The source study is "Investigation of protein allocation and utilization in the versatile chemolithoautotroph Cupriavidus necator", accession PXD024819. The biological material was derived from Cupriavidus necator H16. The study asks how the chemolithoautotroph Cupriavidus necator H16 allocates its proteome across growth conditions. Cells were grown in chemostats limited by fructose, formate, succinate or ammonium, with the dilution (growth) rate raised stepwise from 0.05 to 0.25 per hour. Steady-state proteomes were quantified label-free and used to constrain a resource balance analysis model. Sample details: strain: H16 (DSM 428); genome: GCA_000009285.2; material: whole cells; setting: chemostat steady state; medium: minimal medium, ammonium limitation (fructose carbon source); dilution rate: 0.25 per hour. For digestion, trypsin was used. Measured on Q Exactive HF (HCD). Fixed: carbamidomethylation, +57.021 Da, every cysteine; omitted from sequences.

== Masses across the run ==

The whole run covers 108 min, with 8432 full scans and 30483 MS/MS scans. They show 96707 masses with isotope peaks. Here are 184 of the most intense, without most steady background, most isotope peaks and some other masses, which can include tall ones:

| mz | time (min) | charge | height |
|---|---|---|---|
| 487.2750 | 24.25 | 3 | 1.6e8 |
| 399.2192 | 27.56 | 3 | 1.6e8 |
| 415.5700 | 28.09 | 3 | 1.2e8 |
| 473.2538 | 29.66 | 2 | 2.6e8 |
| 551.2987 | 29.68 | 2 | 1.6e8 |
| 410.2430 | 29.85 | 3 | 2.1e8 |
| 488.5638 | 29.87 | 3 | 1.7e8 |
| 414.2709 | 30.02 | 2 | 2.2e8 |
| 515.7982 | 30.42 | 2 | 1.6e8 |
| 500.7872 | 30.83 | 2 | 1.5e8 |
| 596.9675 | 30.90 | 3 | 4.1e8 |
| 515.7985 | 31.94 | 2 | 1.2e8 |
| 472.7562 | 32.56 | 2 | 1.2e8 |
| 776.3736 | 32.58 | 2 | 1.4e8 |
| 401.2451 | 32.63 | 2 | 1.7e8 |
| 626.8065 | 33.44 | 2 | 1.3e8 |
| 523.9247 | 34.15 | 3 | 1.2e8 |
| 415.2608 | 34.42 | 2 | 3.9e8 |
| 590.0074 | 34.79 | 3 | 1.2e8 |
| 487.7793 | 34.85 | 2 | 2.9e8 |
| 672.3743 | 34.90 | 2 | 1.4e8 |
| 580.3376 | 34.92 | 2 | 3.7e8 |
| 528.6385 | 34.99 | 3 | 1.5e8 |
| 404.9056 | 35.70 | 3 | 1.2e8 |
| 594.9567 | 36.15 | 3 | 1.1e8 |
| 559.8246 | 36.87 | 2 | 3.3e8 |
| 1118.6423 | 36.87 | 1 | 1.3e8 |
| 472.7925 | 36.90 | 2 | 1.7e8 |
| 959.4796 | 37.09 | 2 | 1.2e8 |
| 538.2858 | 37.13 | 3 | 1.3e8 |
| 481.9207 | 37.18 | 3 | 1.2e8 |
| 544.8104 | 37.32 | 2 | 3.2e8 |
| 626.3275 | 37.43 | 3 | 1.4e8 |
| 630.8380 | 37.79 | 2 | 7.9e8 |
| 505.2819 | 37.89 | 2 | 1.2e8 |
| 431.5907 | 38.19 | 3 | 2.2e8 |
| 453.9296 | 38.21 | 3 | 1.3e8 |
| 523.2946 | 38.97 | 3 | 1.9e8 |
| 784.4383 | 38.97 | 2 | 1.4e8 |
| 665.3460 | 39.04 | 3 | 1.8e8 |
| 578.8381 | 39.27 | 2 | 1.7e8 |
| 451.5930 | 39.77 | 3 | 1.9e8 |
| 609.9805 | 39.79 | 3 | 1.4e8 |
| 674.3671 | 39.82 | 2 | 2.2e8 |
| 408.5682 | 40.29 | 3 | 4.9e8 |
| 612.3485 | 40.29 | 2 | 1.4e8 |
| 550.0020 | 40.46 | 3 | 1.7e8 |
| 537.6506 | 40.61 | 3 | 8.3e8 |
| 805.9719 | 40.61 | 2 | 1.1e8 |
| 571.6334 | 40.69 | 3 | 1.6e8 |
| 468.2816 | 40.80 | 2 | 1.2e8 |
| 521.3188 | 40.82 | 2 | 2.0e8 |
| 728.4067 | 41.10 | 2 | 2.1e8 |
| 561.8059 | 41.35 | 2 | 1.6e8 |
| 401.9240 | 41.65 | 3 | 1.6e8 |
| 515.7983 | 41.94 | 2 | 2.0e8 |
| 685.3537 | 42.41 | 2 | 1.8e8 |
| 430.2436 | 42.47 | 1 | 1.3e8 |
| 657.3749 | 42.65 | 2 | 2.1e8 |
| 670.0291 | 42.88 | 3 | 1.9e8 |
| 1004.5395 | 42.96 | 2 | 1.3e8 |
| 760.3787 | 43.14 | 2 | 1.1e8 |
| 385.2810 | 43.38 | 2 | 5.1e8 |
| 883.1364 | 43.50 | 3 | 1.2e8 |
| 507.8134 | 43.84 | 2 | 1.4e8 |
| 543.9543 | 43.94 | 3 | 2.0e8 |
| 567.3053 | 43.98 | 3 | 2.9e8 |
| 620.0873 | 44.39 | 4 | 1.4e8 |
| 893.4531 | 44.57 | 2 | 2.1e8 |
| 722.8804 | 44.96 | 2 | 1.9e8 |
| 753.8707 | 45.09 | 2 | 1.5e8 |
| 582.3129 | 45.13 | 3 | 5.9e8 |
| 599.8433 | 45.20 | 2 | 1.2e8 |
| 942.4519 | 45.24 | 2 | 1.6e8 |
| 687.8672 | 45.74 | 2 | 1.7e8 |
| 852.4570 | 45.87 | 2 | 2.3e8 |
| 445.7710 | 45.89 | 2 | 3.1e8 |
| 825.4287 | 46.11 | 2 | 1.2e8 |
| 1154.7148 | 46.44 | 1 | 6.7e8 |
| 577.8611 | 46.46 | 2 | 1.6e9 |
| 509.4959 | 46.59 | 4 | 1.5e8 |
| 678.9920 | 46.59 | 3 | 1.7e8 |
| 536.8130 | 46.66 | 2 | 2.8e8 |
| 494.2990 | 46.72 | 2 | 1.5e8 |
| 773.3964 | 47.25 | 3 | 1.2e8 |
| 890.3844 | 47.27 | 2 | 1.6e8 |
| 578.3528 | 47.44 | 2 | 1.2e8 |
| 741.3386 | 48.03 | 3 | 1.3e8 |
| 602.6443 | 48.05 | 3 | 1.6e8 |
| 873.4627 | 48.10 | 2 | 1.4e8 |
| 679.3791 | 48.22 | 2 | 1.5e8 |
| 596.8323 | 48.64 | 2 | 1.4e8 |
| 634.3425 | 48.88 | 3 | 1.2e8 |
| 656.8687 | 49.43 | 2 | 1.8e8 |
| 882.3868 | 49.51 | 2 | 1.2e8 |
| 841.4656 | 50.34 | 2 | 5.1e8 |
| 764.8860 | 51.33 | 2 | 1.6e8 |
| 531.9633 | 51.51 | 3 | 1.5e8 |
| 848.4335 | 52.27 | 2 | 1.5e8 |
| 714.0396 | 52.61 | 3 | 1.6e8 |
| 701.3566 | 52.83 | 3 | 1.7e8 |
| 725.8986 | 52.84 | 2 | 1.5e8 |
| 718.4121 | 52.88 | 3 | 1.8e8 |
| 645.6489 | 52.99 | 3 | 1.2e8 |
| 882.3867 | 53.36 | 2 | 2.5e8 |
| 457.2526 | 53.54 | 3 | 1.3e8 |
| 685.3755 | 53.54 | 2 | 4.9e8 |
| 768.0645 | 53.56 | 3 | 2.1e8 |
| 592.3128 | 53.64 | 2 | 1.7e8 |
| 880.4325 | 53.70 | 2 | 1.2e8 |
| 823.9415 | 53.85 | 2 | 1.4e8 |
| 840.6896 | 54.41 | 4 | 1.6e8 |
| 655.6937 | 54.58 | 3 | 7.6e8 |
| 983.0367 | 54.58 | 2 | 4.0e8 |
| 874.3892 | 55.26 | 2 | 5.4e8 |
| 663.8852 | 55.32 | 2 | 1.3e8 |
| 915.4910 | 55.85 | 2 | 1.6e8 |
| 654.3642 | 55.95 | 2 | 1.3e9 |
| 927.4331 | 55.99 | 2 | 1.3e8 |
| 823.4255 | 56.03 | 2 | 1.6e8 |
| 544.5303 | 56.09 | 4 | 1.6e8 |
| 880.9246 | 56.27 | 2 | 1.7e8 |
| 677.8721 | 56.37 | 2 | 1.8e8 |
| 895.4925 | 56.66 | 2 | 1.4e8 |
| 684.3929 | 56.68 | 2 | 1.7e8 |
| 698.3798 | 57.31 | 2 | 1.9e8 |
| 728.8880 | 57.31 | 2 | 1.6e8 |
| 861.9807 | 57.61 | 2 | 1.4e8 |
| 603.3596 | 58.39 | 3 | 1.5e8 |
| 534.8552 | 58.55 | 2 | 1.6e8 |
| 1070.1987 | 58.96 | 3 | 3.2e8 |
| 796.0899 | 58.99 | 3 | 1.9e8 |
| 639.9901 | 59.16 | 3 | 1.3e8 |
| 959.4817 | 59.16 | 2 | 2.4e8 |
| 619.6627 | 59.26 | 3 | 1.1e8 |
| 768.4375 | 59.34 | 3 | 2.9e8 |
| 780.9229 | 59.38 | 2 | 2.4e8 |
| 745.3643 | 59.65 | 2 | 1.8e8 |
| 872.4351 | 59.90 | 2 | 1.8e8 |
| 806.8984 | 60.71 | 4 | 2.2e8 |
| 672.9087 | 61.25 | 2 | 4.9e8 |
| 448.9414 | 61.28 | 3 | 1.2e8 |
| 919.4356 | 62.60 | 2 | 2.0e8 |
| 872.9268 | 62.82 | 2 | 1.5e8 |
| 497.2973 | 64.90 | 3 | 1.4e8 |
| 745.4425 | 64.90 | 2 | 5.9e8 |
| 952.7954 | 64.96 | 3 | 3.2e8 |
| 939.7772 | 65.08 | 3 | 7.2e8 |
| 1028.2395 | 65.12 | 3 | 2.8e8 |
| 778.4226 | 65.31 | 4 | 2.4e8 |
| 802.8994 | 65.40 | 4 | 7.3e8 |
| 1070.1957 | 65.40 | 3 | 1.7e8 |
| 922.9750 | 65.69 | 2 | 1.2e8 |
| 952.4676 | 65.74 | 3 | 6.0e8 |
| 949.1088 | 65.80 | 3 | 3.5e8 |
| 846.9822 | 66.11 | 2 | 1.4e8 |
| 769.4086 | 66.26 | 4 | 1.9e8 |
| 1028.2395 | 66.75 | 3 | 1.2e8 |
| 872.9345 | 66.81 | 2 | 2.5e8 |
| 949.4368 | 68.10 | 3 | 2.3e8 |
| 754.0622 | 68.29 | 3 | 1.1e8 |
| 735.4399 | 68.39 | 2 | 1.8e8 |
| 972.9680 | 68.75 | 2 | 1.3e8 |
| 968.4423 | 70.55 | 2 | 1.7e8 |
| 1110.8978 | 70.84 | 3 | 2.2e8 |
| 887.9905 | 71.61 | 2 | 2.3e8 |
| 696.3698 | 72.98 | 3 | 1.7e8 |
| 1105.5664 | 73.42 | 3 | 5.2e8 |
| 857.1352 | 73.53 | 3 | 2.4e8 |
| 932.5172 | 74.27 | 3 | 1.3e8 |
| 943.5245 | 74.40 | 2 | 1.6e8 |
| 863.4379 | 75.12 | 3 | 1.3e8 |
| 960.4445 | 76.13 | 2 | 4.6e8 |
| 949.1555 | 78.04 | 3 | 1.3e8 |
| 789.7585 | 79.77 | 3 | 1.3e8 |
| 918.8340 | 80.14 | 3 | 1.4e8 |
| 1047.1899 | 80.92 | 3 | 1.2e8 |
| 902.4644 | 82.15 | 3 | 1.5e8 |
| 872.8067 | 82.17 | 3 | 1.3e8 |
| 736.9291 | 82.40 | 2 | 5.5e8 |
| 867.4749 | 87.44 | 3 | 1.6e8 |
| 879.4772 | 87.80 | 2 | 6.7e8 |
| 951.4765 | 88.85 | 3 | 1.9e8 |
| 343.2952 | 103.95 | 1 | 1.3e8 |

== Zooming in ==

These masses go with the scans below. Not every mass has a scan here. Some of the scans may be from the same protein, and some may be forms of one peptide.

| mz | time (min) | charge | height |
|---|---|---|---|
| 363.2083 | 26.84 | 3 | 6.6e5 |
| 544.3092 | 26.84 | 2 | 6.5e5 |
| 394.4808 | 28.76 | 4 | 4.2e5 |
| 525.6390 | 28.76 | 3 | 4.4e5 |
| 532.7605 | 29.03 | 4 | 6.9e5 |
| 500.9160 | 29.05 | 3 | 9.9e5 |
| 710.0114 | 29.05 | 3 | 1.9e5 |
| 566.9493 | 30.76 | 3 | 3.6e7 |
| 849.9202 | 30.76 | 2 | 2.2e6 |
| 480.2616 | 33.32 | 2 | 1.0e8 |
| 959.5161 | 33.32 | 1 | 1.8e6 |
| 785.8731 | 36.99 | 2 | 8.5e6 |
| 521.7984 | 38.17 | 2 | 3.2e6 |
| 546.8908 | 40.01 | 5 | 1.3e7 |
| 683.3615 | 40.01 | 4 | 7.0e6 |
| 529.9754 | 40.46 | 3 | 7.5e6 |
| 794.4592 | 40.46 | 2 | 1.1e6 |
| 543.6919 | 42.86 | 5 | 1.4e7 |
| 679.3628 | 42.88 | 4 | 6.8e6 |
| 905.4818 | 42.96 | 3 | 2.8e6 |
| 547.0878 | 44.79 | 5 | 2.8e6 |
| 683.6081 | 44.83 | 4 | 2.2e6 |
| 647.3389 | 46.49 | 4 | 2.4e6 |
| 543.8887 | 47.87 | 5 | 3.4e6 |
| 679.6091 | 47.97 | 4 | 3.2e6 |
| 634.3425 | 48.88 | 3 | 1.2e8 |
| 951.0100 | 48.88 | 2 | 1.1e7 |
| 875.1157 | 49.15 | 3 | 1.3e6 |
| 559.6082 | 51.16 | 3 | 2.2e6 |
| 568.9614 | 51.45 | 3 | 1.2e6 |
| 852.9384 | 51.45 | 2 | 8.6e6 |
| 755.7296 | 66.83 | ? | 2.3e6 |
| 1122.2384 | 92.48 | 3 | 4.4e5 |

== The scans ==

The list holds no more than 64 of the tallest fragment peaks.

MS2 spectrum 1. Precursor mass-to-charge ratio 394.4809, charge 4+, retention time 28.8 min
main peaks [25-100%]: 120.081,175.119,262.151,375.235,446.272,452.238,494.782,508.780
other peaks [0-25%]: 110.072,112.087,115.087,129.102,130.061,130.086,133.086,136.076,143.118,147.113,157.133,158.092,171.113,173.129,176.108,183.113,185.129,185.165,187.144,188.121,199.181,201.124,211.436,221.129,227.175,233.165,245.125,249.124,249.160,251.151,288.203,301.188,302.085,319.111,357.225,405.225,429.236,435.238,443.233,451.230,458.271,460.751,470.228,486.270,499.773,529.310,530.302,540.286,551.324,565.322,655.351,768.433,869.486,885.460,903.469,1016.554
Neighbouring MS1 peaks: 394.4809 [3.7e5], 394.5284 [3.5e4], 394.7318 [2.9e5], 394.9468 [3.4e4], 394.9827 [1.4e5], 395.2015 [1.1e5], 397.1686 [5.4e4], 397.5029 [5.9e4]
Top candidate: FTRKPTGDILAISR (99%)
Source protein: Fructose-1,6-bisphosphate aldolase (fba, Q0KE54)
Annotation:
imm. R-NH3 112.09
imm. F 120.08
internal-LA-CO 157.13
y1-NH3 158.09
internal-IS-CO 173.13
y1 175.12
internal-IS-H2O 183.11
internal-LA 185.13
y3^2 188.12
internal-IL-CO 199.18
internal-IS 201.12
a2 221.13
internal-IL 227.18
y2-NH3 245.13
b2 249.12
y2 262.15
y3-H2O 357.23
y3 375.24
b3 405.23
b8-H2O^2 443.23
y4 446.27
b8^2 452.24
b9-H2O^2 499.77
b9^2 508.78
b10^2 565.32
b8-H2O 885.46
b8 903.47
b9 1016.55

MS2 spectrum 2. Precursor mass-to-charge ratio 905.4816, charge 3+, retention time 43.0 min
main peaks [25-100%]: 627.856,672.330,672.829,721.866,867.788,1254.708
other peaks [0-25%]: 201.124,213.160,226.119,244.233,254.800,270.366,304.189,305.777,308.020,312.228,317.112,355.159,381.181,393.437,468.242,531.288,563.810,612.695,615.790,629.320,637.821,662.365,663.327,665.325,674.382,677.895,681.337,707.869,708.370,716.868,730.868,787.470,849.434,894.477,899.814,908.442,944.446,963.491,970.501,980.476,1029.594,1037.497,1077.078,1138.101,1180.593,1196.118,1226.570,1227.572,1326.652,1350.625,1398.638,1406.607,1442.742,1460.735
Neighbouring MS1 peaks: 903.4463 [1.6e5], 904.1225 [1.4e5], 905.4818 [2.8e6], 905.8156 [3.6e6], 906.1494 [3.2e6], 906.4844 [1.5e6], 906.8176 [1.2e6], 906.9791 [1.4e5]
Top candidate: IPNTHLVMHGSSSVPQELLEEIRK (90%)
Source protein: Fructose-1,6-bisphosphate aldolase (fba, Q0KE54)
Annotation:
internal-LV 213.16
internal-PQ 226.12
internal-PQE 355.16
y10^2 627.86
b12^2 637.82
internal-PNTHLV 662.37
b13-H2O^2 672.33
b13-NH3^2 672.83
y5 674.38
b13^2 681.34
b14-H2O^2 721.87
b14^2 730.87
y6 787.47
y23^3 867.79
prec-NH3^3 899.81
y17^2 970.50
y8 1029.59
y10 1254.71
b14 1460.74

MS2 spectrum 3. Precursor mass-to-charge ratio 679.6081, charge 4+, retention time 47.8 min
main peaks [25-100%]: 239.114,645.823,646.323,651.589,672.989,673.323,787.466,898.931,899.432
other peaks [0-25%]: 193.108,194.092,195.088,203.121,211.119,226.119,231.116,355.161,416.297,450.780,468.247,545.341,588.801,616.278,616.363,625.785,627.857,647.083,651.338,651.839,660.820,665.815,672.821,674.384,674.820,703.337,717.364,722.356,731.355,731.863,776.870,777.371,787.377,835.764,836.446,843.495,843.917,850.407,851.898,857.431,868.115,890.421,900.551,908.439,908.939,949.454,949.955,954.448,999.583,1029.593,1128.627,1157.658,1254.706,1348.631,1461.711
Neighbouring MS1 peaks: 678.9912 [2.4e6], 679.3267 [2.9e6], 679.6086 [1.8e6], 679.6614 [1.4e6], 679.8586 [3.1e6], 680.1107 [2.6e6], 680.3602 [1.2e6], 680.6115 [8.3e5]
Relative to scan 2, the neutral mass is about 0.98 Da heavier. Shared peaks include that scan's y5, y6, y8, y10 and y10^2. Moved by the same mass, divided by the ion's charge: that scan's b14 to 1461.71, b14^2 to 731.36, y23^3 to 868.12.
Top candidate: IPN(deam)THLVMHGSSSVPQELLEEIRK (75%); else another sequence or form (25%)
Source protein: Fructose-1,6-bisphosphate aldolase (fba, Q0KE54), if the peptide is right
Annotation:
internal-PQE 355.16
y3 416.30
y7^2 450.78
internal-PQEL 468.25
y4 545.34
y10^2 627.86
y23^4 651.34
y23^4 isotope 651.59
y23^4 2nd isotope 651.84
b13-H2O^2 672.82
y5 674.38
b14-H2O^2 722.36
b14^2 731.36
b14^2 isotope 731.86
y6 787.47
y22^3 835.76
y15^2 836.45
b16^2 843.92
y23^3 868.12
b17-H2O^2 899.43
y7 900.55
b17^2 908.44
b17^2 isotope 908.94
y8 1029.59
y9 1157.66
y10 1254.71
b14 1461.71

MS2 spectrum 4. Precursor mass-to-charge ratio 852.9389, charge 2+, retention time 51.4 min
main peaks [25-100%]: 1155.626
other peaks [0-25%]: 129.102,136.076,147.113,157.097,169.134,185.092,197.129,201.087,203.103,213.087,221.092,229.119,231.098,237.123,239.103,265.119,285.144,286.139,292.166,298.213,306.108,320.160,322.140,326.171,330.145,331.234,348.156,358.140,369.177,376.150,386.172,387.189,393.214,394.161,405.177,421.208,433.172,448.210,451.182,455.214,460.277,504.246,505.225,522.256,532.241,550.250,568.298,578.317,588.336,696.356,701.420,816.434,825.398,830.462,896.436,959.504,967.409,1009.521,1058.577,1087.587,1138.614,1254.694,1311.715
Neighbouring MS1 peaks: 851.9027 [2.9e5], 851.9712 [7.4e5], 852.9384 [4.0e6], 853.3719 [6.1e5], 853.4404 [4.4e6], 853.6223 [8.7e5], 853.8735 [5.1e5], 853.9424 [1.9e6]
Top candidate: ETYGVPVEEIQEAIK (99%)
Source protein: Fructose-1,6-bisphosphate aldolase (fba, Q0KE54)
Annotation:
y1-H2O 129.10
imm. Y 136.08
y1 147.11
internal-GV 157.10
internal-VP-CO 169.13
internal-VP 197.13
internal-EA 201.09
a2 203.10
b2-H2O 213.09
internal-YG 221.09
internal-VE 229.12
b2 231.10
internal-TY-CO 237.12
internal-TY 265.12
internal-YGV 320.16
internal-TYG 322.14
internal-PVE 326.17
y3 331.23
b3-H2O 376.15
b3 394.16
internal-TYGV 421.21
b4-H2O 433.17
b4 451.18
internal-PVEE 455.21
y4 460.28
a5 522.26
b5-H2O 532.24
b5 550.25
internal-PVEEI 568.30
y10^2 578.32
y5 588.34
internal-PVEEIQ 696.36
y6 701.42
y7 830.46
y8 959.50
y9 1058.58
y10 1155.63
y11 1254.69
y12 1311.72

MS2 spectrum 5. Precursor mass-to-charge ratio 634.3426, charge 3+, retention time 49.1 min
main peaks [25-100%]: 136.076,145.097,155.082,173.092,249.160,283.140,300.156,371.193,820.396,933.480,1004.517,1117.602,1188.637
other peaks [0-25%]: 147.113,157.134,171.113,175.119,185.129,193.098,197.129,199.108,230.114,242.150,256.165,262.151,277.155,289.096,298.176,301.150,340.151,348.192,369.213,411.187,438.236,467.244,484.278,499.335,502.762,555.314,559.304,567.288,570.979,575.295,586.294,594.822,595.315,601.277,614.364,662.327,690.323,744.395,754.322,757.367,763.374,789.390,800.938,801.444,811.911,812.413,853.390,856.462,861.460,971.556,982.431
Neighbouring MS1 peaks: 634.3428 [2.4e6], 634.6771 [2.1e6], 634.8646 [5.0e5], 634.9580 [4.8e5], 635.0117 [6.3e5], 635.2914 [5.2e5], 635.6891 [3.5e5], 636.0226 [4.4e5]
Top candidate: ATQLDALAIAIGTSHGAYK (99%)
Source protein: Fructose-1,6-bisphosphate aldolase (fba, Q0KE54)
Annotation:
imm. Y 136.08
a2 145.10
y1 147.11
b2-H2O 155.08
internal-AL-CO 157.13
internal-IG 171.11
b2 173.09
internal-AL 185.13
internal-TQ 230.11
internal-QL 242.15
internal-ALA 256.17
b3-H2O 283.14
internal-LDA 300.16
b3 301.15
internal-DALA 371.19
y4 438.24
y9^2 467.24
y10^2 502.76
y11^2 559.30
y5 575.30
y12^2 594.82
y6 662.33
y15^2 744.40
y7 763.37
y16^2 800.94
y16^2 isotope 801.44
y8 820.40
y17-NH3^2 856.46
y9 933.48
y10 1004.52
y11 1117.60
y12 1188.64

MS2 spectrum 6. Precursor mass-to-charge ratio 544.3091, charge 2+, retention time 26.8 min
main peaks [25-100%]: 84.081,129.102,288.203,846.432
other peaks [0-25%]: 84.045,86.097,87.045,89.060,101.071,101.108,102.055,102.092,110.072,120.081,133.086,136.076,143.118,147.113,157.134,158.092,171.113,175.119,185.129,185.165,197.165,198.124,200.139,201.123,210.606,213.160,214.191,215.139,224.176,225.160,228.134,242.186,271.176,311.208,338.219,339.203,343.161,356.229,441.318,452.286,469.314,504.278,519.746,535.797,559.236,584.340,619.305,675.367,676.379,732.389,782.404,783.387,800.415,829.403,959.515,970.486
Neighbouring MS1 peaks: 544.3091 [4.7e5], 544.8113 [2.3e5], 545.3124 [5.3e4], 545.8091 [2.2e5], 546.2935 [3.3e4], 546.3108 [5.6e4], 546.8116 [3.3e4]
Top candidate: KINIDTDIR (99%)
Source protein: Fructose-1,6-bisphosphate aldolase (fba, Q0KE54)
Annotation:
imm. K-NH3 84.08
imm. L/I 86.10
a1 101.11
y1-NH3 158.09
y1 175.12
internal-IN-CO 200.14
a2 214.19
b2-H2O 224.18
b2-NH3 225.16
internal-IN 228.13
b2 242.19
y2-NH3 271.18
y2 288.20
b3-H2O 338.22
b3-NH3 339.20
internal-NID 343.16
b3 356.23
a4 441.32
b4-NH3 452.29
b4 469.31
y4 504.28
prec-NH3^2 535.80
b5 584.34
y5 619.31
y6 732.39
b7-H2O 782.40
b7-NH3 783.39
b7 800.42
y7-NH3 829.40
y7 846.43
y8 959.52

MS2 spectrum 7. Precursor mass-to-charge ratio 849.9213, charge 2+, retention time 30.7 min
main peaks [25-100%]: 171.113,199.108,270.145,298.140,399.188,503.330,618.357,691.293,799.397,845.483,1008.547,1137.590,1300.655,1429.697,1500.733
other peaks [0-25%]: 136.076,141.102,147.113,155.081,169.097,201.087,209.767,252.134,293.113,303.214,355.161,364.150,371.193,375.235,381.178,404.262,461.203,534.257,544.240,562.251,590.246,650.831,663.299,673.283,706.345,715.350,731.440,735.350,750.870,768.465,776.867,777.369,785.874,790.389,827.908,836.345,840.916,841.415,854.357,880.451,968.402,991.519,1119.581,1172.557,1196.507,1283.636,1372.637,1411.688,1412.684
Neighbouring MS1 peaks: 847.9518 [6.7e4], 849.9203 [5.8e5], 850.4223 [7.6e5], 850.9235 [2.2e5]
Top candidate: TPAEYEYNIDVTRK (99%)
Source protein: Fructose-1,6-bisphosphate aldolase (fba, Q0KE54)
Annotation:
imm. Y 136.08
internal-PA-CO 141.10
y1 147.11
internal-PA 169.10
a2 171.11
b2 199.11
internal-AE 201.09
b3-H2O 252.13
b3 270.15
internal-EY 293.11
internal-PAE 298.14
y2 303.21
internal-AEY 364.15
a4 371.19
b4-H2O 381.18
b4 399.19
y3 404.26
internal-PAEY 461.20
y4 503.33
a5 534.26
b5-H2O 544.24
b5 562.25
internal-PAEYE 590.25
y5 618.36
y10^2 650.83
a6 663.30
b6-H2O 673.28
b6 691.29
y11-H2O^2 706.35
y11^2 715.35
y6 731.44
y12^2 750.87
b13^2 776.87
b13^2 isotope 777.37
y13-H2O^2 790.39
y13^2 799.40
b7-H2O 836.35
prec-H2O^2 840.92
prec-NH3^2 841.42
y7 845.48
b7 854.36
b8 968.40
y8-NH3 991.52
y8 1008.55
y9-H2O 1119.58
y9 1137.59
b10 1196.51
y10-NH3 1283.64
y10 1300.66
y11-H2O 1411.69
y11-H2O isotope 1412.68
y11 1429.70
y12 1500.73

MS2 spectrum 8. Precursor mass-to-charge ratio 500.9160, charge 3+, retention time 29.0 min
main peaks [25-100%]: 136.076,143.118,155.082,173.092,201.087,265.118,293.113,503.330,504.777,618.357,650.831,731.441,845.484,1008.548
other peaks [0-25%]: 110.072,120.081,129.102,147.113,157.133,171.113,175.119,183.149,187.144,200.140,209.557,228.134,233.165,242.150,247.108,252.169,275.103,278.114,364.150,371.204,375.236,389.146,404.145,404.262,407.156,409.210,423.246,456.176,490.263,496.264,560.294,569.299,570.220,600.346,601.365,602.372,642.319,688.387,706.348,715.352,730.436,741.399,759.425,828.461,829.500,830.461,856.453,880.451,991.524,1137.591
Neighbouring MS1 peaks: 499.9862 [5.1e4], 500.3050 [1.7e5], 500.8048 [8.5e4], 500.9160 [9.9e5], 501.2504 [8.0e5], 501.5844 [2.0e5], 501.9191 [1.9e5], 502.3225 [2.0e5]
Compared with scan 7, this peptide measures about 198.10 Da lighter. Shared peaks include that scan's y4, y5, y6, y7, y8, y9, y10^2 and y11^2. Moved by the same mass: that scan's b4 to 201.09 (b2 here), b5 to 364.15 (b3 here).
Top candidate: AEYEYNIDVTRK (99%)
Source protein: Fructose-1,6-bisphosphate aldolase (fba, Q0KE54)
Annotation:
y1-H2O 129.10
imm. Y 136.08
y1 147.11
a2 173.09
internal-NI-CO 200.14
b2 201.09
internal-NI 228.13
y4^2 252.17
internal-EY-CO 265.12
internal-EY-H2O 275.10
internal-YN 278.11
internal-EY 293.11
b3 364.15
internal-EYN-H2O 389.15
y3 404.26
internal-EYN 407.16
y7^2 423.25
internal-YEY 456.18
y8-NH3^2 496.26
y4 503.33
y8^2 504.78
y9-H2O^2 560.29
y9^2 569.30
internal-YEYN 570.22
y5-H2O 600.35
y5 618.36
y10-NH3^2 642.32
y10^2 650.83
y11-H2O^2 706.35
y11^2 715.35
y6 731.44
y7-NH3 828.46
y7 845.48
y8-NH3 991.52
y8 1008.55
y9 1137.59

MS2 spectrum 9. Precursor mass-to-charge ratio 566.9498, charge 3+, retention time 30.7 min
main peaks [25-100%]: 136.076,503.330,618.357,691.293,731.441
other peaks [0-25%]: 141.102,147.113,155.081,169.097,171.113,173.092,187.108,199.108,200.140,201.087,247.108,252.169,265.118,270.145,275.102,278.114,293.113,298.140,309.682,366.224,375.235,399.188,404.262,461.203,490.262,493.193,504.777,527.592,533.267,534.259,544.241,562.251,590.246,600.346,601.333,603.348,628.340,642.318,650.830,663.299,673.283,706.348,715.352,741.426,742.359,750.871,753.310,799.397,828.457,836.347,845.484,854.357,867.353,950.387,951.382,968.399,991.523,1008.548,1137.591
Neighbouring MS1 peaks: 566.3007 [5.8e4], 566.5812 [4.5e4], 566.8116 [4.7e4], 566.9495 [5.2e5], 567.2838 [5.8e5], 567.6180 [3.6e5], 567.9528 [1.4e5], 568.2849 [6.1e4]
The same neutral mass as scan 7, at another charge and at about the same time. Shared peaks include scan 7's y6, y7, y8, y9, y10^2, y11^2, y12^2 and y13^2.
Top candidate: TPAEYEYNIDVTRK (99%)
Source protein: Fructose-1,6-bisphosphate aldolase (fba, Q0KE54)
Annotation:
imm. Y 136.08
internal-PA-CO 141.10
y1 147.11
internal-PA 169.10
a2 171.11
internal-AE-CO 173.09
b2 199.11
internal-AE 201.09
y4^2 252.17
internal-EY-CO 265.12
b3 270.15
internal-EY-H2O 275.10
internal-YN 278.11
internal-EY 293.11
internal-PAE 298.14
y5^2 309.68
y6^2 366.22
b4 399.19
y3 404.26
internal-PAEY 461.20
internal-AEYE 493.19
y4 503.33
y8^2 504.78
y13^3 533.27
a5 534.26
b5-H2O 544.24
b5 562.25
internal-PAEYE 590.25
y5-H2O 600.35
y5-NH3 601.33
y5 618.36
y10-NH3^2 642.32
y10^2 650.83
a6 663.30
b6-H2O 673.28
b6 691.29
y11-H2O^2 706.35
y11^2 715.35
y6 731.44
y12-NH3^2 742.36
y12^2 750.87
internal-PAEYEY 753.31
y13^2 799.40
y7-NH3 828.46
b7-H2O 836.35
y7 845.48
b7 854.36
b8-H2O 950.39
b8 968.40
y8-NH3 991.52
y8 1008.55
y9 1137.59

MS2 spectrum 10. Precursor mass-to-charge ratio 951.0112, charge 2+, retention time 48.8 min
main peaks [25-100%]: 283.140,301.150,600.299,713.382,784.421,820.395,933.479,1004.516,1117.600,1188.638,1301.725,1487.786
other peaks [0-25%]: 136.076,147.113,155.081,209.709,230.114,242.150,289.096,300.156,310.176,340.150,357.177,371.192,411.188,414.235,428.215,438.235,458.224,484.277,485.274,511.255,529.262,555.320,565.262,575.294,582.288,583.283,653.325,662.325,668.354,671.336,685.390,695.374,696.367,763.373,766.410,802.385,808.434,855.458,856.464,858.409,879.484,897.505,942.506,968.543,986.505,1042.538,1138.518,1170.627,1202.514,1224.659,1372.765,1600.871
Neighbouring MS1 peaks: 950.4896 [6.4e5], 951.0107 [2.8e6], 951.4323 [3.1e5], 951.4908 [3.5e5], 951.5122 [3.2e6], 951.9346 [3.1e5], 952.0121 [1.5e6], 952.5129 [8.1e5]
Same neutral mass as scan 5, at another charge and at about the same time. Recurring here: scan 5's y5, y6, y7, y8, y9, y10, y11 and y12.
Top candidate: ATQLDALAIAIGTSHGAYK (99%)
Source protein: Fructose-1,6-bisphosphate aldolase (fba, Q0KE54)
Annotation:
imm. Y 136.08
y1 147.11
b2-H2O 155.08
internal-TQ 230.11
internal-QL 242.15
b3-H2O 283.14
internal-LDA 300.16
b3 301.15
y2 310.18
internal-QLD 357.18
internal-DALA 371.19
b4 414.24
internal-QLDA 428.22
y4 438.24
internal-TQLD 458.22
b5-H2O 511.26
b5 529.26
y5 575.29
b6-H2O 582.29
b6 600.30
y6 662.33
a7 685.39
b7-H2O 695.37
b7 713.38
y7 763.37
b8-H2O 766.41
b8 784.42
y8-H2O 802.39
y8 820.40
b9 897.51
y9 933.48
prec-NH3^2 942.51
b10 968.54
y10-H2O 986.51
y10 1004.52
y11 1117.60
y12-H2O 1170.63
y12 1188.64
y13 1301.73
y14 1372.77
y15 1487.79
y16 1600.87

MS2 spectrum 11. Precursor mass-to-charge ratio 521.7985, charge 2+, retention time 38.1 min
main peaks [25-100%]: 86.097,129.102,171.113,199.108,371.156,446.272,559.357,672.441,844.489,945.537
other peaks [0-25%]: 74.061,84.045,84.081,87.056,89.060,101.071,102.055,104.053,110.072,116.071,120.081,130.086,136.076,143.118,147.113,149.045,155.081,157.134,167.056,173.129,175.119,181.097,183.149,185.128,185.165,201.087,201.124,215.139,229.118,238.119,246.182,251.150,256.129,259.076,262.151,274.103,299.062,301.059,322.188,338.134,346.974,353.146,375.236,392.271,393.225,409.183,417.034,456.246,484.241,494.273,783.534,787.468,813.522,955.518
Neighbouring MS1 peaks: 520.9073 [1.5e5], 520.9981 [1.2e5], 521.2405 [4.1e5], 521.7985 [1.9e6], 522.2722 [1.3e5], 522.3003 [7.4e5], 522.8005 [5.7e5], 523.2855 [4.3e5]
Against scan 1, the neutral mass is about 532.31 Da lighter. Shared peaks include scan 1's y1, y2, y3 and y4. Moved by the same mass: that scan's b8 to 371.16 (b4 here), b9 to 484.24 (b5 here).
Top candidate: PTGDILAISR (99%)
Source protein: Fructose-1,6-bisphosphate aldolase (fba, Q0KE54)
Annotation:
imm. T 74.06
imm. L/I 86.10
internal-LA-CO 157.13
a2 171.11
internal-IS-CO 173.13
y1 175.12
b2-H2O 181.10
internal-LA 185.13
b2 199.11
internal-IS 201.12
internal-DI 229.12
b3-H2O 238.12
b3 256.13
y2 262.15
internal-TGD 274.10
b4-H2O 353.15
b4 371.16
y3 375.24
y4 446.27
a5 456.25
b5 484.24
y5 559.36
y6 672.44
y7 787.47
y8 844.49
y9 945.54

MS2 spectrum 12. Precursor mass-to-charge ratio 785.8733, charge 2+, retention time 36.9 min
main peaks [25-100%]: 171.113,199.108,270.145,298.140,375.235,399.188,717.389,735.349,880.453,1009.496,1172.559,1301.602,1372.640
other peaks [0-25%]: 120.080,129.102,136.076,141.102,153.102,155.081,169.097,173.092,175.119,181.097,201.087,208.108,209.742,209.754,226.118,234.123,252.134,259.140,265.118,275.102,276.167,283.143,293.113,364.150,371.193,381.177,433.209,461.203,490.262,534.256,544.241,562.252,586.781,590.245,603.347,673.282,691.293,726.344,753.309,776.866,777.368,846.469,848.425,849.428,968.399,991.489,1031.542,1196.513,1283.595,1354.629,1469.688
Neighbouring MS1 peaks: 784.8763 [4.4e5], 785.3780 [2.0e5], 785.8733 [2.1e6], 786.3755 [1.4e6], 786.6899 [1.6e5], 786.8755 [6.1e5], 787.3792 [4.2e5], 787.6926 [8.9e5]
Compared with scan 9, the neutral mass is about 128.10 Da lighter. The peaks in common include scan 9's b2, b3, b4, b5, b6 and b8. Moved by the same mass: that scan's y3 to 276.17 (y2 here), y4 to 375.24 (y3 here), y5 to 490.26 (y4 here), y6 to 603.35 (y5 here), y7 to 717.39 (y6 here).
Top candidate: TPAEYEYNIDVTR (99%)
Source protein: Fructose-1,6-bisphosphate aldolase (fba, Q0KE54)
Annotation:
imm. Y 136.08
internal-PA-CO 141.10
internal-PA 169.10
a2 171.11
internal-AE-CO 173.09
y1 175.12
b2-H2O 181.10
b2 199.11
internal-AE 201.09
b3-H2O 252.13
y2-NH3 259.14
internal-EY-CO 265.12
b3 270.15
internal-EY-H2O 275.10
y2 276.17
internal-EY 293.11
internal-PAE 298.14
internal-AEY 364.15
a4 371.19
y3 375.24
b4-H2O 381.18
b4 399.19
internal-PAEY 461.20
y4 490.26
a5 534.26
b5-H2O 544.24
b5 562.25
y9^2 586.78
internal-PAEYE 590.25
y5 603.35
b6-H2O 673.28
b6 691.29
y6 717.39
y12-H2O^2 726.34
y12^2 735.35
internal-PAEYEY 753.31
prec-H2O^2 776.87
prec-H2O^2 isotope 777.37
y7 880.45
b8 968.40
y8-H2O 991.49
y8 1009.50
y9 1172.56
b10 1196.51
y10-H2O 1283.60
y10 1301.60
y11-H2O 1354.63
y11 1372.64
y12 1469.69

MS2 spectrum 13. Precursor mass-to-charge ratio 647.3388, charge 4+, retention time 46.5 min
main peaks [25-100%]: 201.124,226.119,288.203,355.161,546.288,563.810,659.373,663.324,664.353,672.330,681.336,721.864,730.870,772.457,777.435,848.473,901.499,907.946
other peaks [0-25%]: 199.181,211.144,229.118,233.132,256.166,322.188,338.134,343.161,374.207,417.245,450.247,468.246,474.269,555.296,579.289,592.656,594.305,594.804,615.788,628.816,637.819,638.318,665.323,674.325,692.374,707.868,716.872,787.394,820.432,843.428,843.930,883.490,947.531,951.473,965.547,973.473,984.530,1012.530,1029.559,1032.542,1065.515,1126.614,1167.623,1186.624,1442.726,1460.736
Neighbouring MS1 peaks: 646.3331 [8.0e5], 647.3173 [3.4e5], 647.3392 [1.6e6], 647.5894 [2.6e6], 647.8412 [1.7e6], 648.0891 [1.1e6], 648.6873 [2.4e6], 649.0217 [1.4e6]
Against scan 2, the neutral mass is about 128.10 Da lighter. Shared peaks include that scan's b12^2, b13^2, b14 and b14^2. Moved by the same mass, divided by the ion's charge: that scan's y5 to 546.29 (y4 here), y6 to 659.37 (y5 here), y8 to 901.50 (y7 here), y10 to 1126.61 (y9 here), y10^2 to 563.81 (y9^2 here).
Top candidate: IPNTHLVMHGSSSVPQELLEEIR (99%)
Source protein: Fructose-1,6-bisphosphate aldolase (fba, Q0KE54)
Annotation:
b2 211.14
internal-PQ 226.12
y2 288.20
internal-PQE 355.16
y3 417.25
internal-PQEL 468.25
y4 546.29
y9-NH3^2 555.30
y9^2 563.81
b11^2 594.31
y21^4 594.80
b12-H2O^2 628.82
b12^2 637.82
b12^2 isotope 638.32
y5 659.37
b13-H2O^2 672.33
b13^2 681.34
b14-H2O^2 721.86
b14^2 730.87
y6 772.46
b16^2 843.43
b16^2 isotope 843.93
y7-H2O 883.49
y7 901.50
b17^2 907.95
y18^2 1012.53
y8 1029.56
y9 1126.61
b14-H2O 1442.73
b14 1460.74

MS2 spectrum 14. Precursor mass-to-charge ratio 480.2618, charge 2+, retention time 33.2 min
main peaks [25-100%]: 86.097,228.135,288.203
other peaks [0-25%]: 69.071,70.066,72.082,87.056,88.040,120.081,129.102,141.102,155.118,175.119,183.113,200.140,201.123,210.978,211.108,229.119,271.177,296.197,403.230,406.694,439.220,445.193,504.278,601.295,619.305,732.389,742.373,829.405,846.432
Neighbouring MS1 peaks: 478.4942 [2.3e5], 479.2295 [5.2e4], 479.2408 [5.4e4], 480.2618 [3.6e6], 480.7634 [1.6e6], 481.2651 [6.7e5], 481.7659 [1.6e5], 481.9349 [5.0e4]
Against scan 6, this peptide measures about 128.09 Da lighter. Recurring here: that scan's y1, y2, y4, y5, y6 and y7. Moved by the same mass: scan 6's b3 to 228.14 (b2 here).
Top candidate: INIDTDIR (99%)
Source protein: Fructose-1,6-bisphosphate aldolase (fba, Q0KE54)
Annotation:
imm. L/I 86.10
imm. N 87.06
imm. D 88.04
y1 175.12
a2 200.14
internal-ID-CO 201.12
b2-NH3 211.11
b2 228.14
internal-ID 229.12
y2-NH3 271.18
y2 288.20
y3 403.23
b4-NH3 439.22
internal-IDTD 445.19
y4 504.28
y5-H2O 601.30
y5 619.31
y6 732.39
y7-NH3 829.41
y7 846.43

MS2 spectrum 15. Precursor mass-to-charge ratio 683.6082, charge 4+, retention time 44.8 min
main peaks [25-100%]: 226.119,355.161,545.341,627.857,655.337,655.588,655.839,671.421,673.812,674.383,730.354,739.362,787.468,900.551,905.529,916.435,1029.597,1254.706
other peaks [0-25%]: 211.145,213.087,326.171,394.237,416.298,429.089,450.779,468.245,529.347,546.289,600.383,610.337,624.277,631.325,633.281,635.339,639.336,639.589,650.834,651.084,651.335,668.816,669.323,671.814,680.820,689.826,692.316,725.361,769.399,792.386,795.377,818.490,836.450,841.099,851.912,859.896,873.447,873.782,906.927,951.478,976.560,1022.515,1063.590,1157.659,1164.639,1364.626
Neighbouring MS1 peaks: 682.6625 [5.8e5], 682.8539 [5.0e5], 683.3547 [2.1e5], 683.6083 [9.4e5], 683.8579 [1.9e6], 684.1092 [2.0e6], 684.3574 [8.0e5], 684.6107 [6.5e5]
Relative to scan 2, this peptide measures about 16.98 Da heavier. Shared peaks include scan 2's y5, y6, y8, y10 and y10^2. Moved by the same mass, divided by the ion's charge: that scan's b13^2 to 689.83, b14^2 to 739.36, y23^3 to 873.45.
Top candidate: IPN(deam)THLVM(ox)HGSSSVPQELLEEIRK (95%)
Source protein: Fructose-1,6-bisphosphate aldolase (fba, Q0KE54)
Annotation:
b2 211.15
internal-PN(deam) 213.09
internal-PQ 226.12
b3 326.17
internal-PQE 355.16
y6^2 394.24
y3 416.30
y7^2 450.78
internal-PQEL 468.25
y4 545.34
y10^2 627.86
y23^4 655.34
y23^4 isotope 655.59
y23^4 2nd isotope 655.84
y5 674.38
b13-H2O^2 680.82
b13^2 689.83
b14-H2O^2 730.35
b14^2 739.36
y6 787.47
y15^2 836.45
y22^3 841.10
b16^2 851.91
y23^3 873.45
y23^3 isotope 873.78
y7 900.55
b17^2 916.44
y8 1029.60
y9 1157.66
y10 1254.71

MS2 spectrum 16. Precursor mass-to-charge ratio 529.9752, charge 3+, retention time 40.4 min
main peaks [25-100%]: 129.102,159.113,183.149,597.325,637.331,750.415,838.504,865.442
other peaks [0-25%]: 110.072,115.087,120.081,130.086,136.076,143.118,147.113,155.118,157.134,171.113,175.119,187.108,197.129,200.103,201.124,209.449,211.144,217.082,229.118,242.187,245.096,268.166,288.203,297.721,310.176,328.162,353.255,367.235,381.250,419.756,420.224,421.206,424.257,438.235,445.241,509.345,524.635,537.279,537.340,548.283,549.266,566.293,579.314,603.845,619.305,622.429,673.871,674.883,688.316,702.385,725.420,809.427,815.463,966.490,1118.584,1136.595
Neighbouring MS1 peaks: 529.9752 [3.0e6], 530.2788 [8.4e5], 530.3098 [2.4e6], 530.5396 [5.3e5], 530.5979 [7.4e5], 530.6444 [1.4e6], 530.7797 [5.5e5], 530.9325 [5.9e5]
Top candidate: IKPIGLTDIAQQYK (99%)
Source protein: Fructose-1,6-bisphosphate aldolase (fba, Q0KE54)
Annotation:
y1-H2O 129.10
y1-NH3 130.09
imm. Y 136.08
internal-IG-CO 143.12
y1 147.11
internal-IG 171.11
internal-PI-CO 183.15
internal-AQ 200.10
internal-DI-CO 201.12
internal-PI 211.14
internal-TD 217.08
internal-DI 229.12
b2 242.19
internal-PIG 268.17
y2 310.18
internal-AQQ 328.16
internal-PIGL 381.25
b8^2 419.76
y3-H2O 420.22
y3-NH3 421.21
y3 438.24
b5 509.35
y4-H2O 548.28
y4-NH3 549.27
y4 566.29
internal-PIGLTD 597.33
b6 622.43
y5 637.33
y12^2 673.87
y6 750.42
b8 838.50
y7 865.44
y8 966.49
y10-H2O 1118.58
y10 1136.60

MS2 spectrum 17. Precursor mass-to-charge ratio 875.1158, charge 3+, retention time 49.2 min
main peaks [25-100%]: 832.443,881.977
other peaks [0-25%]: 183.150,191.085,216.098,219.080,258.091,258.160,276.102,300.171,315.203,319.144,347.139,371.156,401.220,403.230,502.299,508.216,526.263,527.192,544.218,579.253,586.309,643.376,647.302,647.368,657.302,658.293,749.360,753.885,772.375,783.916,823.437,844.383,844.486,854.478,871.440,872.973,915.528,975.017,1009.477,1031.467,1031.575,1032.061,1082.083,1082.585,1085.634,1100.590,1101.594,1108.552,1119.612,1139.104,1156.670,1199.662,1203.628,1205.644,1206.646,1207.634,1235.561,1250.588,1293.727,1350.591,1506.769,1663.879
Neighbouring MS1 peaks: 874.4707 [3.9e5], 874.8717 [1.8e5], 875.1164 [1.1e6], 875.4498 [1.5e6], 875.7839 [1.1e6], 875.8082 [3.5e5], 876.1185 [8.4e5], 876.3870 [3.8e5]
Top candidate: MSGANTLWVPGTDHAGIATQIVVER (95%); else M(ox)AGANTLWVPGTDHAGIATQIVVER (5%)
Source protein: Valine--tRNA ligase (valS, Q0K841)
Annotation for the first candidate:
a2 191.09
internal-NT 216.10
b2 219.08
b3-H2O 258.09
b3 276.10
internal-LW 300.17
a4 319.14
b4 347.14
internal-PGTD 371.16
internal-TLW 401.22
y3 403.23
y4 502.30
internal-PGTDH 508.22
b6-H2O 544.22
internal-PGTDHA 579.25
y12^2 647.37
b7-H2O 657.30
b7-NH3 658.29
y15^2 783.92
y16-H2O^2 823.44
y16^2 832.44
y7 844.49
y17-H2O^2 872.97
y17^2 881.98
y8 915.53
y18^2 975.02
y20^2 1082.08
y20^2 isotope 1082.59
y10 1085.63
y21^2 1139.10
y11 1156.67
y12 1293.73
y16 1663.88

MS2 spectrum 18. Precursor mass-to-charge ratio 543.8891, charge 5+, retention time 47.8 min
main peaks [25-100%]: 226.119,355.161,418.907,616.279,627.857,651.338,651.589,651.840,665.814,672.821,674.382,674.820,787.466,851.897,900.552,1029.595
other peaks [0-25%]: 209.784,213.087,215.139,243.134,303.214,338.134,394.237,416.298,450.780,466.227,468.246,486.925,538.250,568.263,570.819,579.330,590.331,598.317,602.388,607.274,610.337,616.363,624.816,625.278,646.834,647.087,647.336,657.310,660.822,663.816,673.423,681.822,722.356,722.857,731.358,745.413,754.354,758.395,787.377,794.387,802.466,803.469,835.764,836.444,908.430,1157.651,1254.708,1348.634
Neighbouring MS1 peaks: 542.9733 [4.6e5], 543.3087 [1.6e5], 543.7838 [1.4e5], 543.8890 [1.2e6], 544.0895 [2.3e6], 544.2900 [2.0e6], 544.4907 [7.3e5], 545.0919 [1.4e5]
Against scan 2, this peptide measures about 0.99 Da heavier. Recurring here: scan 2's y5, y6, y8, y10 and y10^2. Moved by the same mass, divided by the ion's charge: that scan's b13^2 to 681.82, b14^2 to 731.36.
Top candidate: IPN(deam)THLVMHGSSSVPQELLEEIRK (85%); else another sequence or form (15%)
Source protein: Fructose-1,6-bisphosphate aldolase (fba, Q0KE54)
Annotation:
internal-PN(deam) 213.09
internal-EL-CO 215.14
internal-PQ 226.12
internal-EL 243.13
y2 303.21
internal-PQE 355.16
y6^2 394.24
y3 416.30
y10^3 418.91
y7^2 450.78
internal-PQEL 468.25
y9-NH3^2 570.82
y9^2 579.33
y10^2 627.86
y17^3 647.34
b13-H2O^2 672.82
y5 674.38
b13^2 681.82
b14-H2O^2 722.36
b14-H2O^2 isotope 722.86
b14^2 731.36
y6 787.47
y22^3 835.76
y15^2 836.44
y7 900.55
b17^2 908.43
y8 1029.60
y9 1157.65
y10 1254.71

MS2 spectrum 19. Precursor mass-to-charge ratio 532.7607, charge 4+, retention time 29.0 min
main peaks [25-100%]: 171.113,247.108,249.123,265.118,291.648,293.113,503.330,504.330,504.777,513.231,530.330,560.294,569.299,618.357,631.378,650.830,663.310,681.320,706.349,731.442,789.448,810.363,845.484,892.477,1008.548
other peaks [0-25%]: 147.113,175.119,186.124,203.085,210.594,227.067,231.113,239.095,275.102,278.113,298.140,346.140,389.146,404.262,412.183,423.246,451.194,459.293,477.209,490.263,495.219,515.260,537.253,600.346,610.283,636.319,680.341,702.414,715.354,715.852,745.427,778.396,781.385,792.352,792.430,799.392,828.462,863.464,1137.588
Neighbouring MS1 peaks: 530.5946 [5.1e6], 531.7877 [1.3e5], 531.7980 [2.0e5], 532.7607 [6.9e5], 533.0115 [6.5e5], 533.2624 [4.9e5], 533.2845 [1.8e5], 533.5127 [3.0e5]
Compared with scan 7, the neutral mass is about 429.19 Da heavier. Shared peaks include that scan's y5, y6, y7, y8, y9, y10^2, y11^2 and y13^2.
Top candidate: EDGKTPAEYEYNIDVTRK (99%)
Source protein: Fructose-1,6-bisphosphate aldolase (fba, Q0KE54)
Annotation:
y1 147.11
internal-GK 186.12
b2-H2O 227.07
internal-EY-CO 265.12
internal-EY-H2O 275.10
internal-YN 278.11
internal-EY 293.11
internal-PAE 298.14
y3 404.26
b4-H2O 412.18
y7^2 423.25
y4 503.33
y8^2 504.78
b5-H2O 513.23
y9-H2O^2 560.29
y9^2 569.30
y5-H2O 600.35
b6-H2O 610.28
y5 618.36
y10^2 650.83
b7-H2O 681.32
y11-H2O^2 706.35
y11^2 715.35
y11^2 isotope 715.85
y6 731.44
y13^2 799.39
b8-H2O 810.36
y7-NH3 828.46
y7 845.48
y8 1008.55
y9 1137.59
Further peaks fit a co-eluting peptide: EFSATAAAAVK (2+), giving y5 459.29, y6 530.33, y7 631.38, y8 702.41, y9 789.45

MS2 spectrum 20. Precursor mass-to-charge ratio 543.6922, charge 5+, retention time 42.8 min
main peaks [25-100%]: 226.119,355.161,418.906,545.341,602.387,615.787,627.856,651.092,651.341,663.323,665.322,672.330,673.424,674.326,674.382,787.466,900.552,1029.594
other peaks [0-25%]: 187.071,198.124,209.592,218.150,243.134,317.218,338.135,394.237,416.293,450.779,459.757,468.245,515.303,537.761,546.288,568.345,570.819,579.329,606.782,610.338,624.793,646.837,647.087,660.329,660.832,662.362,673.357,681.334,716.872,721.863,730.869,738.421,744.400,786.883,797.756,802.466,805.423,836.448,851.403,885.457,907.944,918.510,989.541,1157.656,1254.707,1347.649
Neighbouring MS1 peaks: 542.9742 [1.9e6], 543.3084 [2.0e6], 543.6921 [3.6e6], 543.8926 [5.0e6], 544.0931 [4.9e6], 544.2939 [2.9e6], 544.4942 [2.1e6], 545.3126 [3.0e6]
The same neutral mass as scan 2, in a different charge state and at about the same time. Shared peaks include scan 2's b13^2, b14^2, y5, y6, y8, y10 and y10^2.
Top candidate: IPNTHLVMHGSSSVPQELLEEIRK (90%)
Source protein: Fructose-1,6-bisphosphate aldolase (fba, Q0KE54)
Annotation:
internal-PQ-CO 198.12
internal-PQ 226.12
internal-EL 243.13
internal-PQE 355.16
y6^2 394.24
y10^3 418.91
y7^2 450.78
internal-PQEL 468.25
y8^2 515.30
y4 545.34
y9-NH3^2 570.82
y9^2 579.33
y10^2 627.86
internal-PNTHLV 662.36
b13-H2O^2 672.33
y5 674.38
b13^2 681.33
b14-H2O^2 721.86
b14^2 730.87
y6 787.47
y15^2 836.45
y7 900.55
b17^2 907.94
y8 1029.59
y9 1157.66
y10 1254.71
Further peaks fit a co-eluting peptide: QIVLNAGEEASVVVAK (3+), giving y2 218.15, y3 317.22, b5 568.35, y6 602.39, y7 673.42, y8 802.47

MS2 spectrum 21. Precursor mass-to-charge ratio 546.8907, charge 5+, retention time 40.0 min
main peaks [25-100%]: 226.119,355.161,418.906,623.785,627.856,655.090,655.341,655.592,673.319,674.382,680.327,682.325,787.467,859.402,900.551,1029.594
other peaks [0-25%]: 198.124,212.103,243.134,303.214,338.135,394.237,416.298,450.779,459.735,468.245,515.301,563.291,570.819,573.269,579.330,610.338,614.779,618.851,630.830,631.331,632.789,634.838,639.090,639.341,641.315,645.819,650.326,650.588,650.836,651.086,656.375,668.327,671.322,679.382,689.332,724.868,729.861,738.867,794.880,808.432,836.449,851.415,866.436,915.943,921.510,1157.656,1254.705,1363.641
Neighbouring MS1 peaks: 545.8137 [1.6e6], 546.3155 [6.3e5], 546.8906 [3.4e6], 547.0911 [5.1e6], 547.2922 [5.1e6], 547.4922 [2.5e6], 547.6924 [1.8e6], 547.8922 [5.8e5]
Against scan 15, this peptide measures about 0.99 Da lighter. Recurring here: scan 15's y6^2, y7, y7^2, y8, y9, y10, y10^2 and y15^2. Moved by the same mass, divided by the ion's charge: that scan's b13^2 to 689.33, b14^2 to 738.87, b16^2 to 851.42, b17^2 to 915.94.
Top candidate: IPNTHLVM(ox)HGSSSVPQELLEEIRK (99%)
Source protein: Fructose-1,6-bisphosphate aldolase (fba, Q0KE54)
Annotation:
internal-PQ-CO 198.12
internal-PN 212.10
internal-PQ 226.12
internal-EL 243.13
y2 303.21
internal-PQE 355.16
y6^2 394.24
y3 416.30
y10^3 418.91
y7^2 450.78
internal-PQEL 468.25
y8^2 515.30
b5 563.29
y9-NH3^2 570.82
y9^2 579.33
y10-H2O^2 618.85
y10^2 627.86
b12^2 645.82
y5-H2O 656.38
y5 674.38
b13-H2O^2 680.33
b13^2 689.33
b14-H2O^2 729.86
b14^2 738.87
y6 787.47
y15^2 836.45
b16^2 851.42
y7 900.55
b17^2 915.94
y8 1029.59
y9 1157.66
y10 1254.71

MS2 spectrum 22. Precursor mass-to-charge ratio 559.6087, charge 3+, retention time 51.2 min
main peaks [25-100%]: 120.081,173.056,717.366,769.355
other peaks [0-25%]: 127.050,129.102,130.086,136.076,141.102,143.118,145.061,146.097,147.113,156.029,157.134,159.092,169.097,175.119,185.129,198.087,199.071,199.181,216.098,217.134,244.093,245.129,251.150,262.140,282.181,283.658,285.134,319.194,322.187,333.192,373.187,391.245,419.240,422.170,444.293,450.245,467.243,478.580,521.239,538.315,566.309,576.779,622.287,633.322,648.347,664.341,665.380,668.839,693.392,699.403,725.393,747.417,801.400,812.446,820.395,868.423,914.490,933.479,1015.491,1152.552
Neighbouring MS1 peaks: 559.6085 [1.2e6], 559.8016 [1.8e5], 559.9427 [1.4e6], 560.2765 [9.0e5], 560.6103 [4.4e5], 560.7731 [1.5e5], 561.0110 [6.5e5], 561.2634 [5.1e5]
Top candidate: DGAPALHFVFTVCDK (99%)
Source protein: Arsenate reductase ArsC (H16_A2178, Q0K9P6)
Annotation:
imm. F 120.08
y1-H2O 129.10
y1-NH3 130.09
internal-AP-CO 141.10
a2 145.06
y1 147.11
internal-AL-CO 157.13
internal-AP 169.10
b2 173.06
internal-AL 185.13
a3 216.10
b3 244.09
internal-LH 251.15
y2 262.14
internal-PAL 282.18
internal-HF 285.13
internal-ALH 322.19
internal-PALH 419.24
y3 422.17
y12^3 478.58
y4 521.24
internal-PALHF 566.31
y9^2 576.78
y5 622.29
y10^2 633.32
internal-PALHFV 665.38
y11^2 668.84
y12^2 717.37
y6 769.36
y7 868.42
y8 1015.49
y9 1152.55

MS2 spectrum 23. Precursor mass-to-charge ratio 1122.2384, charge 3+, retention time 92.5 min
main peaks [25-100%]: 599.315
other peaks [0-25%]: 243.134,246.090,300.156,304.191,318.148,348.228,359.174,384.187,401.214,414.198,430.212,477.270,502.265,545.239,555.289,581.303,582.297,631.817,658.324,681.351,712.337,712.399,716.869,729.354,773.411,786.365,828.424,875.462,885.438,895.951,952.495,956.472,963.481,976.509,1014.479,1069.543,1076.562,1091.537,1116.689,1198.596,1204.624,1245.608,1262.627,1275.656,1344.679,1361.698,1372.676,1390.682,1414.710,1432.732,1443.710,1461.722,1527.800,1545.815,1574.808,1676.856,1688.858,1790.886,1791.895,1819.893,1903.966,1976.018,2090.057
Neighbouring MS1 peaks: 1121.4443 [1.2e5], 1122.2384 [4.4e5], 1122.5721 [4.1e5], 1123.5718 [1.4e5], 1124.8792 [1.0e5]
Top candidate: none found

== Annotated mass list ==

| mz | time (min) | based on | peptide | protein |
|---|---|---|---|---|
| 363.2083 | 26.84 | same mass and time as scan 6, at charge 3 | KINIDTDIR | fba |
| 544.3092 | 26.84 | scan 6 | KINIDTDIR | fba |
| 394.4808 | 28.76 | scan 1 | FTRKPTGDILAISR | fba |
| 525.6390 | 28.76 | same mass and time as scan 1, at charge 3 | FTRKPTGDILAISR | fba |
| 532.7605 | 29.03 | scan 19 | EDGKTPAEYEYNIDVTRK | fba |
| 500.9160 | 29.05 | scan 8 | AEYEYNIDVTRK | fba |
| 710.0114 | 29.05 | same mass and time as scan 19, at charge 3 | EDGKTPAEYEYNIDVTRK | fba |
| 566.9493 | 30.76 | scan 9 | TPAEYEYNIDVTRK | fba |
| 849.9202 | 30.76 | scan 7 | TPAEYEYNIDVTRK | fba |
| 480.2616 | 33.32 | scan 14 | INIDTDIR | fba |
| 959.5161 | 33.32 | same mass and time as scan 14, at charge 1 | INIDTDIR | fba |
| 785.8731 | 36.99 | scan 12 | TPAEYEYNIDVTR | fba |
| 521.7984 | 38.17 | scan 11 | PTGDILAISR | fba |
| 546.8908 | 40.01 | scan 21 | IPNTHLVM(ox)HGSSSVPQELLEEIRK | fba |
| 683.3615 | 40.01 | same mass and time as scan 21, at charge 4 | IPNTHLVM(ox)HGSSSVPQELLEEIRK | fba |
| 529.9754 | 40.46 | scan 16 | IKPIGLTDIAQQYK | fba |
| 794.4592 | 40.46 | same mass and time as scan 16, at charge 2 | IKPIGLTDIAQQYK | fba |
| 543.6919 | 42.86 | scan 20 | IPNTHLVMHGSSSVPQELLEEIRK | fba |
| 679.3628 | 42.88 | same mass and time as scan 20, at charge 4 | IPNTHLVMHGSSSVPQELLEEIRK | fba |
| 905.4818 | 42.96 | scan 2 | IPNTHLVMHGSSSVPQELLEEIRK | fba |
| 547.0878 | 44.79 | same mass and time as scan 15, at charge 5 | IPN(deam)THLVM(ox)HGSSSVPQELLEEIRK | fba |
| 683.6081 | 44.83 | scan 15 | IPN(deam)THLVM(ox)HGSSSVPQELLEEIRK | fba |
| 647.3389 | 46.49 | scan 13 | IPNTHLVMHGSSSVPQELLEEIR | fba |
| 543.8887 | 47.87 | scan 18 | IPN(deam)THLVMHGSSSVPQELLEEIRK | fba |
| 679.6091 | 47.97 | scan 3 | IPN(deam)THLVMHGSSSVPQELLEEIRK (uncertain) | fba, if the peptide is right |
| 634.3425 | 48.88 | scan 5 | ATQLDALAIAIGTSHGAYK | fba |
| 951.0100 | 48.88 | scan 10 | ATQLDALAIAIGTSHGAYK | fba |
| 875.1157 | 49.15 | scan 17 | MSGANTLWVPGTDHAGIATQIVVER | valS |
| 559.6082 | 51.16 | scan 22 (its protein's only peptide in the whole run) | DGAPALHFVFTVCDK | Arsenate reductase ArsC (Q0K9P6) (rests on one peptide) |
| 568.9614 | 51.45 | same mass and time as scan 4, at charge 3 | ETYGVPVEEIQEAIK | fba |
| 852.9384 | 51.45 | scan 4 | ETYGVPVEEIQEAIK | fba |
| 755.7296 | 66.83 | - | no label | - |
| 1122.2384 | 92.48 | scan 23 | no label | - |

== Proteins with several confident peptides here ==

- Scans 1, 2, 4, 5, 6, 7, 8, 9, 10, 11, 12, 13, 14, 15, 16, 18, 19, 20 and 21: 13 peptides of Fructose-1,6-bisphosphate aldolase (fba, Q0KE54). These scans cover residues 110-127, 184-216, 224-247, 254-268, 273-281 and 332-345 of its 354 residues. Scan 3 may belong here too.